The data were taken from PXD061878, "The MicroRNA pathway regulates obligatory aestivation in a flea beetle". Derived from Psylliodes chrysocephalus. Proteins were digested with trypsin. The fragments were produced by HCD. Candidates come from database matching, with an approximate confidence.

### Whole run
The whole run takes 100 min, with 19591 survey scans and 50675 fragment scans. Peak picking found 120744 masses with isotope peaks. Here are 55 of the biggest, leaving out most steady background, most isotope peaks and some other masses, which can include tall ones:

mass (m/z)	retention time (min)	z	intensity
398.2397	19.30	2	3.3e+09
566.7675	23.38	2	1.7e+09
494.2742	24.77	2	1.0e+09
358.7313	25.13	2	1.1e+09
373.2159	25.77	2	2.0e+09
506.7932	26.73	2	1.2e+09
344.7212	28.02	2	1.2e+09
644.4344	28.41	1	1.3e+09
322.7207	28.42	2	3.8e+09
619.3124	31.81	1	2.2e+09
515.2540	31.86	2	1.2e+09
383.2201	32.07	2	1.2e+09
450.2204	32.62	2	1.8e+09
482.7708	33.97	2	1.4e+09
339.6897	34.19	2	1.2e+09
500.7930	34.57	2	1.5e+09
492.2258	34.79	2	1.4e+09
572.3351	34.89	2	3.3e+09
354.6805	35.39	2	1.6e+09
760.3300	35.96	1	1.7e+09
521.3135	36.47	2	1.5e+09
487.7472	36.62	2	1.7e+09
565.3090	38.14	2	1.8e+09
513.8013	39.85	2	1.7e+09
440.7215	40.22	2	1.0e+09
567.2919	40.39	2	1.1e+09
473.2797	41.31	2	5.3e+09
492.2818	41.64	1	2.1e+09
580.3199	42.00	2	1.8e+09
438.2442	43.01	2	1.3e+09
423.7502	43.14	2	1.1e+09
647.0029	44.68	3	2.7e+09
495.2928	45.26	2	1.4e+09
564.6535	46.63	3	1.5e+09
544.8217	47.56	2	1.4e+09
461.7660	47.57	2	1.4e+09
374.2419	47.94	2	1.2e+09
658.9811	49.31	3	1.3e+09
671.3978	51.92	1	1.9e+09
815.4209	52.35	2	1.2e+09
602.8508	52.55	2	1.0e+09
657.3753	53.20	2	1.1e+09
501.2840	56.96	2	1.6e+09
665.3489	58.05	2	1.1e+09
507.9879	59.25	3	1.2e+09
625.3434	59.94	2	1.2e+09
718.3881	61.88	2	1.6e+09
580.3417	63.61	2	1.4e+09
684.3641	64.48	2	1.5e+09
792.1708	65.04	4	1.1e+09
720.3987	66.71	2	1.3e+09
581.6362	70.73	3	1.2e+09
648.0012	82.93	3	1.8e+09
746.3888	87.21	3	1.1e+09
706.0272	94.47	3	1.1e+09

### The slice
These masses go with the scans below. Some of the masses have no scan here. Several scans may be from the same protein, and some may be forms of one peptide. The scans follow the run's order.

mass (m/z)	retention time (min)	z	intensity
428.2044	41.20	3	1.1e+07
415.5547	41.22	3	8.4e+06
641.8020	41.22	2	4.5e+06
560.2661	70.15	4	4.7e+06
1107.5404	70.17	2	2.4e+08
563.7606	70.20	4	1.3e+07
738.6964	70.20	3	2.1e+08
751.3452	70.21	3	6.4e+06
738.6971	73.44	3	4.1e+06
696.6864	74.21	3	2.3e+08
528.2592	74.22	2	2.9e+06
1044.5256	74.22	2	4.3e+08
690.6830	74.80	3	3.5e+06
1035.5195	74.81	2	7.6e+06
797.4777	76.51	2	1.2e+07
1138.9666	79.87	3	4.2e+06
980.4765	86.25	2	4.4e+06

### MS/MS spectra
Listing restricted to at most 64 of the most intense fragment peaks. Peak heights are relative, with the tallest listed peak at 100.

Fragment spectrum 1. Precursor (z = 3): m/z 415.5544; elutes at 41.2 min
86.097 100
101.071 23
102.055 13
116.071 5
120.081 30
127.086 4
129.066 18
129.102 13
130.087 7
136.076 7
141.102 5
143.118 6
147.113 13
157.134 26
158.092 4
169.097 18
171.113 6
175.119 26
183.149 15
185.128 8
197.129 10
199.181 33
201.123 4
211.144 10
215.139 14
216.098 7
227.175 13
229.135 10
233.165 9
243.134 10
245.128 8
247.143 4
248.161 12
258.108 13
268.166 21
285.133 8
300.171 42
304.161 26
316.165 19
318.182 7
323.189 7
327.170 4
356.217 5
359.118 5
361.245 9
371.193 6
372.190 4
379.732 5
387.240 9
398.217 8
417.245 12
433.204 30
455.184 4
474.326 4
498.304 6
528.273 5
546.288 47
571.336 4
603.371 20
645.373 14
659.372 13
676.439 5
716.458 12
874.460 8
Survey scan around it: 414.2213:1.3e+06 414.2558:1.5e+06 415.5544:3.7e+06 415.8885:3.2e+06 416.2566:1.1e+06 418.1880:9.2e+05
Peptide matches:
1) GAEISQILEER (99%)
Source protein: ATP synthase subunit alpha (PSYICH_LOCUS15136, A0A9P0DC57)
Assigned peaks: {"immonium L/I": 86.097, "a2": 101.071, "immonium E": 102.055, "b2": 129.066, "y1-NH3": 158.092, "y1": 175.119, "b3": 258.108, "y2": 304.161, "int. ILE": 356.217, "b4": 371.193, "y3": 433.204, "y4-H2O": 528.273, "y4": 546.288, "y5": 659.372, "y7": 874.460}

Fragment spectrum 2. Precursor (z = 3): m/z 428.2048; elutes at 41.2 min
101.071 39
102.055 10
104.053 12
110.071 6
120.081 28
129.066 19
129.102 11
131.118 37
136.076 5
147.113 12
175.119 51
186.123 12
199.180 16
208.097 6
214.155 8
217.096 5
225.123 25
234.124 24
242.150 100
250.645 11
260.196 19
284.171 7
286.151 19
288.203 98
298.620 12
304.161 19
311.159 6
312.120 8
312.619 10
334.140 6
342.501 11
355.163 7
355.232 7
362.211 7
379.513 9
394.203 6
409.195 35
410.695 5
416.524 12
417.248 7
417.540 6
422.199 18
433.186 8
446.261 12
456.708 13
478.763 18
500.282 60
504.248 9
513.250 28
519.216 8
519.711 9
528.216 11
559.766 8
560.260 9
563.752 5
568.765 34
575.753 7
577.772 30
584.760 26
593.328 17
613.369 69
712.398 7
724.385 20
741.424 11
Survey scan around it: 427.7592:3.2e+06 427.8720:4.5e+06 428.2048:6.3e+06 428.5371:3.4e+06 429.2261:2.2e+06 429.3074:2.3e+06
Against scan 1, this peptide measures about 37.95 Da heavier. Shared peaks include that scan's b2, y1 and y2.
Peptide matches:
1) GAEISQILEER plus a calcium ion in place of two protons (+37.947 Da), site not determined (90%)
Source protein: ATP synthase subunit alpha (PSYICH_LOCUS15136, A0A9P0DC57)
Assigned peaks: {"a2": 101.071, "immonium E": 102.055, "b2": 129.066, "y1": 175.119, "y2-H2O": 286.151, "y2": 304.161, "y8+++": 342.501, "int. QIL": 355.232, "y10+++": 409.195, "precursor-H2O+++": 422.199, "y7++": 456.708, "y8-H2O++": 504.248, "y8++": 513.250, "y9-H2O++": 568.765, "y9++": 577.772}

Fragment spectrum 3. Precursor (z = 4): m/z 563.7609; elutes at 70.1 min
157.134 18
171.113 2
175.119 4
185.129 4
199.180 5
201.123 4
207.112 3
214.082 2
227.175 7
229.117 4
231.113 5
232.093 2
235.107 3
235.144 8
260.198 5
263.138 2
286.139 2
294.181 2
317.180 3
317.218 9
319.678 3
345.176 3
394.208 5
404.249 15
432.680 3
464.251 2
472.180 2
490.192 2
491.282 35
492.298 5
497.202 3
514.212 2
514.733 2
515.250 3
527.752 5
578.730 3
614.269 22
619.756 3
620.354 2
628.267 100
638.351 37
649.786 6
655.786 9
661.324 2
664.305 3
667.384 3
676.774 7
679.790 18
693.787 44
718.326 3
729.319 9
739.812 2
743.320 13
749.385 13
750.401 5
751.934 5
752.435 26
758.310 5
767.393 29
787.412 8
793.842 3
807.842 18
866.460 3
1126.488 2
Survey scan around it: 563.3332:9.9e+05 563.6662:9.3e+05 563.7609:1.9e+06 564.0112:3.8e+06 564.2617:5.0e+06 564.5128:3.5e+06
Peptide matches:
1) VYGLNNIQADEMVEFSSGLK with a calcium ion in place of two protons (+37.947 Da) (unlocalised) (90%)
Source protein: ATP synthase subunit alpha (PSYICH_LOCUS15136, A0A9P0DC57)
Assigned peaks: {"int. SSG-H2O": 214.082, "int. SSG": 232.093, "a2": 235.144, "y2": 260.198, "b2": 263.138, "y3": 317.218, "y6++": 319.678, "int. SSGL": 345.176, "y4": 404.249, "y5": 491.282, "y6": 638.351, "b6": 661.324, "y13++": 739.812, "y7-H2O": 749.385, "y7": 767.393, "y8": 866.460, "b10": 1126.488}

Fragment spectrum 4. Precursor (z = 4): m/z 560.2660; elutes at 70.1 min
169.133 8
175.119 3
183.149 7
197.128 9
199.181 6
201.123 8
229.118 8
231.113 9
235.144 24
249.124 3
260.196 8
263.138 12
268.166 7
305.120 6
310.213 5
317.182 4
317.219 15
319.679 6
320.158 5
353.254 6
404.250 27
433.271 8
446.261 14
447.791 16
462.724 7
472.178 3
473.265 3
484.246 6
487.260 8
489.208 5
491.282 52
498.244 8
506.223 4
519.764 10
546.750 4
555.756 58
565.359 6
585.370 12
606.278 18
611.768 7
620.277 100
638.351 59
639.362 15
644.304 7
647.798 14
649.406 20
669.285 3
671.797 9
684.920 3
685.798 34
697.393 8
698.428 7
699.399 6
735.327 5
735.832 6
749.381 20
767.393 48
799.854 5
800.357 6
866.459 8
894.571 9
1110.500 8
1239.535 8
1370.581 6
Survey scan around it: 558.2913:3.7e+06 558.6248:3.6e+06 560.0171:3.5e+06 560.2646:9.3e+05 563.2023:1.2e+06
Peptide matches:
1) VYGLNNIQADEMVEFSSGLK, carrying an aluminium ion in place of three protons (+23.958 Da) at an undetermined site (40%)
Source protein: ATP synthase subunit alpha (PSYICH_LOCUS15136, A0A9P0DC57), if the peptide is right
Assigned peaks: {"int. VE-CO": 201.123, "int. VE": 229.118, "a2": 235.144, "y2": 260.196, "b2": 263.138, "y3": 317.219, "y6++": 319.679, "b3": 320.158, "y4": 404.250, "y5": 491.282, "precursor-H2O++++": 555.756, "y6": 638.351, "b6-NH3": 644.304, "y7-H2O": 749.381, "y7": 767.393, "y8": 866.459}

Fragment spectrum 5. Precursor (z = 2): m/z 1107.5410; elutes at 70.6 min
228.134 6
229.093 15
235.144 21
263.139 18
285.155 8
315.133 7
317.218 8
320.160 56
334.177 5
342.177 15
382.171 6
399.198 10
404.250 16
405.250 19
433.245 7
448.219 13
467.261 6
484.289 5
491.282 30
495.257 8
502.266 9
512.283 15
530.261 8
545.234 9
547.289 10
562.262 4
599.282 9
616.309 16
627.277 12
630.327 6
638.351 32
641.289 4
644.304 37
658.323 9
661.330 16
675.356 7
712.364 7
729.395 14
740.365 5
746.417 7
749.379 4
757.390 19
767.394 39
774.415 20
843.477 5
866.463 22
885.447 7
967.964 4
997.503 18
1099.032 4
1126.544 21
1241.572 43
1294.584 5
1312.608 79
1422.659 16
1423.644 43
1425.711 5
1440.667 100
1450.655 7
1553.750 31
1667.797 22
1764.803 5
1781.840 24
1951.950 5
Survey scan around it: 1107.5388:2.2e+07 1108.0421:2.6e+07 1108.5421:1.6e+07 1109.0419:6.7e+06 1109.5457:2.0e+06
Relative to scan 3, this peptide measures about 37.95 Da lighter. The peaks in common include that scan's b2, b6, y3, y4, y5, y6, y7 and y8.
Peptide matches:
1) VYGLNNIQADEMVEFSSGLK (99%)
Source protein: ATP synthase subunit alpha (PSYICH_LOCUS15136, A0A9P0DC57)
Assigned peaks: {"int. LN": 228.134, "int. NN": 229.093, "a2": 235.144, "b2": 263.139, "int. GLN": 285.155, "y3": 317.218, "b3": 320.160, "int. YGL": 334.177, "int. LNN": 342.177, "int. GLNN": 399.198, "y4": 404.250, "a4": 405.250, "b4": 433.245, "int. YGLN": 448.219, "y5": 491.282, "b5-NH3": 530.261, "b5": 547.289, "y6": 638.351, "b6-NH3": 644.304, "b6": 661.330, "a7": 746.417, "y7-H2O": 749.379, "b7-NH3": 757.390, "y7": 767.394, "b7": 774.415, "y8": 866.463, "b8-NH3": 885.447, "y18-NH3++": 967.964, "y9": 997.503, "precursor-NH3++": 1099.032, "y10": 1126.544, "y11": 1241.572, "y12": 1312.608, "y13-H2O": 1422.659, "y13-NH3": 1423.644, "y13": 1440.667, "y14": 1553.750, "y15": 1667.797, "y16-NH3": 1764.803, "y16": 1781.840, "y18": 1951.950}

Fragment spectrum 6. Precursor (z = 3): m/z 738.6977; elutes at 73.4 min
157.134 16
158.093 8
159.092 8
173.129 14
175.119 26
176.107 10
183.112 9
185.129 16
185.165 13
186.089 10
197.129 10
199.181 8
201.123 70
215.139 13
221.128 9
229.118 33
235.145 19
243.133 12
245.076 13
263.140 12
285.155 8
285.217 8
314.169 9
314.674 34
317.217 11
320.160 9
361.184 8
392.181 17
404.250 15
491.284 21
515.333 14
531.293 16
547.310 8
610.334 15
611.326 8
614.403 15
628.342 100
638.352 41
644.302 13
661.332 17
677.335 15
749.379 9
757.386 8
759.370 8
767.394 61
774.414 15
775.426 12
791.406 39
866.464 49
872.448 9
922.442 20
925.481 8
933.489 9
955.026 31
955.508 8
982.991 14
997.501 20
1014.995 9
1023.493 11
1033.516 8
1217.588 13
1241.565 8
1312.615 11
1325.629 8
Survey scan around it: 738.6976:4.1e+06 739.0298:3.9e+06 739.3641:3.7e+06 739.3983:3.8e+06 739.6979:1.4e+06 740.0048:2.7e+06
The same neutral mass as scan 5, in a different charge state, but 3 min later. The peaks in common include that scan's y4, y5, y6, y7, y8, y9, y11 and y12.
Peptide matches:
1) VYGLNNIQADEMVEFSSGLK (99%)
Source protein: ATP synthase subunit alpha (PSYICH_LOCUS15136, A0A9P0DC57)
Assigned peaks: {"a2": 235.145, "b2": 263.140, "int. GLN": 285.155, "y3": 317.217, "b3": 320.160, "y4": 404.250, "y5": 491.284, "y6": 638.352, "b6-NH3": 644.302, "b6": 661.332, "y7-H2O": 749.379, "b7-NH3": 757.386, "y7": 767.394, "b7": 774.414, "y8": 866.464, "b9-H2O": 955.508, "y9": 997.501, "b11": 1217.588, "y11": 1241.565, "y12": 1312.615}

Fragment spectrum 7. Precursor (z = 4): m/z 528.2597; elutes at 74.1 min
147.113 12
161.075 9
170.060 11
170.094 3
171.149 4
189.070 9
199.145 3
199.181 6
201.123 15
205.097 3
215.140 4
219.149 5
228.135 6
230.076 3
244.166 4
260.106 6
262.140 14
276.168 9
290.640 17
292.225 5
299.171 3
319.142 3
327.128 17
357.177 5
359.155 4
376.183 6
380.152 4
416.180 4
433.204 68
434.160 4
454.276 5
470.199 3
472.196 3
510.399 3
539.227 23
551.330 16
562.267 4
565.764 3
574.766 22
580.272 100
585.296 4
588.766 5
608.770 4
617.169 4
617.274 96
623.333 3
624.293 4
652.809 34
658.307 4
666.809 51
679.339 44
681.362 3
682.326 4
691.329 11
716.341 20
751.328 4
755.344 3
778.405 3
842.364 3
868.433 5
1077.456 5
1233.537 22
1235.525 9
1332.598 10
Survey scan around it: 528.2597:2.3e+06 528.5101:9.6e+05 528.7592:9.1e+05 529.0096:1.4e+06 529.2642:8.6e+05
Peptide matches:
1) GMALNLEPDNVGVVVFGNDK and a sodium ion in place of a proton (+21.982 Da), position not fixed by the fragments (90%)
Source protein: ATP synthase subunit alpha (PSYICH_LOCUS15136, A0A9P0DC57)
Assigned peaks: {"y1": 147.113, "a2": 161.075, "int. VV-CO": 171.149, "b2": 189.070, "int. VV": 199.145, "int. FG": 205.097, "int. LN": 228.135, "int. DN": 230.076, "b3": 260.106, "y2": 262.140, "y5++": 290.640, "int. ALN": 299.171, "int. FGN": 319.142, "int. PDN": 327.128, "y3-NH3": 359.155, "y3": 376.183, "y4-NH3": 416.180, "y4": 433.204, "b5-NH3": 470.199, "y5-H2O": 562.267, "y5": 580.272, "y6": 679.339, "b7": 751.328, "y7": 778.405, "b10": 1077.456, "b12": 1233.537, "b13": 1332.598}

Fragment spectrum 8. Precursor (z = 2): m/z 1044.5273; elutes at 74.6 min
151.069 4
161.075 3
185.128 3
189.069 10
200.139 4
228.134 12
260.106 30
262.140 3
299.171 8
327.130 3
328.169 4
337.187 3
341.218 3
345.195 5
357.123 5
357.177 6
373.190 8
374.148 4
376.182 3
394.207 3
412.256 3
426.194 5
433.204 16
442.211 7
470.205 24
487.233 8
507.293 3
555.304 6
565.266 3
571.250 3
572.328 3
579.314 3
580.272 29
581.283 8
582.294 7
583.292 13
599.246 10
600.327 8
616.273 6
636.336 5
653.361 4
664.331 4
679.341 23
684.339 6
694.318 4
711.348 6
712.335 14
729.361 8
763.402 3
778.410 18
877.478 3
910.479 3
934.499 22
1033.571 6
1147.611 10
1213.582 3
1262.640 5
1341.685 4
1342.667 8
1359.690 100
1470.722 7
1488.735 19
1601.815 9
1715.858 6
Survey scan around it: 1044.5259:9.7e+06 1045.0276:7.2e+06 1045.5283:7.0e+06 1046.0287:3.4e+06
Against scan 7, the neutral mass is about 21.97 Da lighter. The peaks in common include that scan's b2, b3, y2, y3, y4, y5, y6 and y7. Shifted by that mass: scan 7's b7 to 729.361.
Peptide matches:
1) GMALNLEPDNVGVVVFGNDK (99%)
Source protein: ATP synthase subunit alpha (PSYICH_LOCUS15136, A0A9P0DC57)
Assigned peaks: {"a2": 161.075, "int. AL": 185.128, "b2": 189.069, "int. LN-CO": 200.139, "int. LN": 228.134, "b3": 260.106, "y2": 262.140, "int. ALN": 299.171, "int. PDN": 327.130, "int. LNL": 341.218, "a4": 345.195, "int. NLE": 357.177, "b4": 373.190, "y3": 376.182, "int. ALNL": 412.256, "y4": 433.204, "b5-NH3": 470.205, "b5": 487.233, "y5": 580.272, "b6-NH3": 583.292, "y6": 679.341, "b7-H2O": 711.348, "b7-NH3": 712.335, "b7": 729.361, "y7": 778.410, "y8": 877.478, "y9": 934.499, "y10": 1033.571, "y11": 1147.611, "y12": 1262.640, "y13-H2O": 1341.685, "y13-NH3": 1342.667, "y13": 1359.690, "y14-H2O": 1470.722, "y14": 1488.735, "y15": 1601.815, "y16": 1715.858}

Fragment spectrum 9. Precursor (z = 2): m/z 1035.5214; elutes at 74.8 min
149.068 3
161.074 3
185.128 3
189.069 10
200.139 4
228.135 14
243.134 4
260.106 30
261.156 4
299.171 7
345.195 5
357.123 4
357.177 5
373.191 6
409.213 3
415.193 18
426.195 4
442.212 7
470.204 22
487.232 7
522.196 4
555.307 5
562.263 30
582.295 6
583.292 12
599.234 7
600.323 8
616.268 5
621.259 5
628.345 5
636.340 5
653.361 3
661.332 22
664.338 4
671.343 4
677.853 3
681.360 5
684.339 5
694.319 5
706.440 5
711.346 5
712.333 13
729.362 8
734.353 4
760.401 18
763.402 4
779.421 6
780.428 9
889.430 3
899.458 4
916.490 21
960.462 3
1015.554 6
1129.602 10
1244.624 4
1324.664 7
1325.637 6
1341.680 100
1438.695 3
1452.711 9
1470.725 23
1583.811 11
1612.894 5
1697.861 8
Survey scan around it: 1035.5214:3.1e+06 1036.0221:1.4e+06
Compared with scan 8, this peptide measures about 18.01 Da lighter. Recurring here: that scan's b2, b3, b4, b5 and b7. Shifted by that mass: that scan's y4 to 415.193, y5 to 562.263, y6 to 661.332, y7 to 760.401, y9 to 916.490.
Peptide matches:
1) GMALNLEPDNVGVVVFGND[Dehydrated]K (85%)
Source protein: ATP synthase subunit alpha (PSYICH_LOCUS15136, A0A9P0DC57)
Assigned peaks: {"a2": 161.074, "int. AL": 185.128, "b2": 189.069, "int. LN-CO": 200.139, "int. LN": 228.135, "int. LE": 243.134, "b3": 260.106, "int. ALN": 299.171, "a4": 345.195, "int. NLE": 357.177, "b4": 373.191, "y4": 415.193, "b5-NH3": 470.204, "b5": 487.232, "y5": 562.263, "b6-NH3": 583.292, "b6": 600.323, "y6": 661.332, "y13++": 671.343, "b7-H2O": 711.346, "b7-NH3": 712.333, "b7": 729.362, "y7": 760.401, "y9-NH3": 899.458, "y9": 916.490, "y10": 1015.554, "y11": 1129.602, "y12": 1244.624, "y13-NH3": 1324.664, "y13": 1341.680, "y14-H2O": 1452.711, "y14": 1470.725, "y15": 1583.811, "y16": 1697.861}

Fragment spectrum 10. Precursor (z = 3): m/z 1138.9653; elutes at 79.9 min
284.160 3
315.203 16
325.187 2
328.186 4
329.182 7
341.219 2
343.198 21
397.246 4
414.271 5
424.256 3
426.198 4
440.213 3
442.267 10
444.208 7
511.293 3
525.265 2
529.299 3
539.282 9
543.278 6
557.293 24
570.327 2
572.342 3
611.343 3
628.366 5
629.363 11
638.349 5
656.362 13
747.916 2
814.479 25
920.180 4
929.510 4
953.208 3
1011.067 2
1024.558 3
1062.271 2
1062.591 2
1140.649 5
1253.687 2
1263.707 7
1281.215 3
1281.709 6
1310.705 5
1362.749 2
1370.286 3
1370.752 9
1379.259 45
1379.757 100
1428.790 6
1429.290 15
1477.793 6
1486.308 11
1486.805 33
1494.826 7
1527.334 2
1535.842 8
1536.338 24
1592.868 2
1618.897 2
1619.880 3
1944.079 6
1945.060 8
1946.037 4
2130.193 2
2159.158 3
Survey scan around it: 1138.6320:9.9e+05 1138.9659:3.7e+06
Peptide matches:
1) TGAIVDVPVGEQ[Deamidated]ILGRVVDALGNPIDGKGPLNTK with an M+1 precursor (60%)
2) TGAIVDVPVGEQILGRVVDALGNPIDGKGPLNTK with an M+2 precursor (30%)
Source protein: ATP synthase subunit alpha (PSYICH_LOCUS15136, A0A9P0DC57)
Assigned peaks (first sequence): {"a4": 315.203, "b4-H2O": 325.187, "int. IVD": 328.186, "int. LNT": 329.182, "int. GAIV": 341.219, "b4": 343.198, "a5": 414.271, "b5-H2O": 424.256, "int. NPID": 440.213, "b5": 442.267, "a6": 529.299, "b6-H2O": 539.282, "b6": 557.293, "y11++": 570.327, "y5": 572.342, "a7": 628.366, "y6": 629.363, "b7-H2O": 638.349, "b7": 656.362, "y15++": 747.916, "y8": 814.479, "y9": 929.510, "y20++": 1011.067, "y12": 1253.687, "y25++": 1281.709, "y13": 1310.705, "y27-H2O++": 1370.752, "y27++": 1379.757, "y28++": 1429.290, "y15-NH3": 1477.793, "y29++": 1486.805, "y15": 1494.826, "y30-H2O++": 1527.334, "y30++": 1536.338, "y31++": 1592.868, "y32-NH3++": 1619.880}

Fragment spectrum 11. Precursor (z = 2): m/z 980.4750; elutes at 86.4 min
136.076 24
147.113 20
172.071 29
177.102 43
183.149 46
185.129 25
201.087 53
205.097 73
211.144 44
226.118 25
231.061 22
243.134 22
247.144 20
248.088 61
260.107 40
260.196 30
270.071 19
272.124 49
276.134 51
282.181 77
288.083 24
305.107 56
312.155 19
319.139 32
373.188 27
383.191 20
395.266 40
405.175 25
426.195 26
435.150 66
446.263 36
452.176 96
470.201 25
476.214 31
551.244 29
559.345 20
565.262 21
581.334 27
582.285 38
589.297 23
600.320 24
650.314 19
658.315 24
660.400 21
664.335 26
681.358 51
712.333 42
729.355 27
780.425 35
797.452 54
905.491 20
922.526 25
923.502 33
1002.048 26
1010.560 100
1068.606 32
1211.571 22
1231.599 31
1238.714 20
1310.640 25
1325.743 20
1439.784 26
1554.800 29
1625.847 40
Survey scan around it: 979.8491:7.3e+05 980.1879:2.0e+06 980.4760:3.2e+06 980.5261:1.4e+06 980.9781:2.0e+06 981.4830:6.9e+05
Relative to scan 8, the neutral mass is about 128.10 Da lighter. Shared peaks include scan 8's b3, b4 and b7. Moved by the same mass: that scan's y4 to 305.107 (y3 here), y5 to 452.176 (y4 here), y6 to 551.244 (y5 here), y7 to 650.314 (y6 here), y13 to 1231.599 (y12 here).
Peptide matches:
1) GMALNLEPDNVGVVVFGND (99%)
Source protein: ATP synthase subunit alpha (PSYICH_LOCUS15136, A0A9P0DC57)
Assigned peaks: {"y2-NH3": 231.061, "y2": 248.088, "b3": 260.107, "y3-NH3": 288.083, "y3": 305.107, "int. FGN": 319.139, "b4": 373.188, "int. PDNV": 426.195, "y4-NH3": 435.150, "y4": 452.176, "b5-NH3": 470.201, "y5": 551.244, "int. PDNVGV": 582.285, "b6": 600.320, "y6": 650.314, "b7-NH3": 712.333, "b7": 729.355, "b12": 1211.571, "y12": 1231.599, "b13": 1310.640}

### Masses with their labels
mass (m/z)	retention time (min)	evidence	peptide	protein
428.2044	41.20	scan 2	GAEISQILEER with a calcium ion in place of two protons (+37.947 Da) (unlocalised)	ATP synthase subunit alpha (A0A9P0DC57)
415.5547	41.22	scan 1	GAEISQILEER	ATP synthase subunit alpha (A0A9P0DC57)
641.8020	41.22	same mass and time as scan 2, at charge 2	GAEISQILEER with a calcium ion in place of two protons (+37.947 Da) (unlocalised)	ATP synthase subunit alpha (A0A9P0DC57)
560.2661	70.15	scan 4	VYGLNNIQADEMVEFSSGLK plus an aluminium ion in place of three protons (+23.958 Da), site not determined (only a guess)	ATP synthase subunit alpha (A0A9P0DC57), if the peptide is right
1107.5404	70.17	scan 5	VYGLNNIQADEMVEFSSGLK	ATP synthase subunit alpha (A0A9P0DC57)
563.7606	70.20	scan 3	VYGLNNIQADEMVEFSSGLK, carrying a calcium ion in place of two protons (+37.947 Da) at an undetermined site	ATP synthase subunit alpha (A0A9P0DC57)
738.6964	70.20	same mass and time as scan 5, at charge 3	VYGLNNIQADEMVEFSSGLK	ATP synthase subunit alpha (A0A9P0DC57)
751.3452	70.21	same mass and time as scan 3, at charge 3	VYGLNNIQADEMVEFSSGLK plus a calcium ion in place of two protons (+37.947 Da), site not determined	ATP synthase subunit alpha (A0A9P0DC57)
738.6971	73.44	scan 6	VYGLNNIQADEMVEFSSGLK	ATP synthase subunit alpha (A0A9P0DC57)
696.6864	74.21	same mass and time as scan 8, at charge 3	GMALNLEPDNVGVVVFGNDK	ATP synthase subunit alpha (A0A9P0DC57)
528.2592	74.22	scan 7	GMALNLEPDNVGVVVFGNDK and a sodium ion in place of a proton (+21.982 Da), position not fixed by the fragments	ATP synthase subunit alpha (A0A9P0DC57)
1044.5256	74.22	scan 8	GMALNLEPDNVGVVVFGNDK	ATP synthase subunit alpha (A0A9P0DC57)
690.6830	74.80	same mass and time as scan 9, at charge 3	GMALNLEPDNVGVVVFGND[Dehydrated]K	ATP synthase subunit alpha (A0A9P0DC57)
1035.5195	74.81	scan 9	GMALNLEPDNVGVVVFGND[Dehydrated]K	ATP synthase subunit alpha (A0A9P0DC57)
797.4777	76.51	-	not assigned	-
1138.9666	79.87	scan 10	TGAIVDVPVGEQ[Deamidated]ILGRVVDALGNPIDGKGPLNTK with an M+1 precursor (uncertain)	ATP synthase subunit alpha (A0A9P0DC57)
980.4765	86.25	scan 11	GMALNLEPDNVGVVVFGND	ATP synthase subunit alpha (A0A9P0DC57)

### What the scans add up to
- Scans 1, 2, 3, 5, 6, 7, 8, 9, 10 and 11: 5 peptides of ATP synthase subunit alpha (PSYICH_LOCUS15136, A0A9P0DC57). These scans cover residues 46-56, 82-121 and 132-165 of its 551 residues. Scan 4 may belong here too.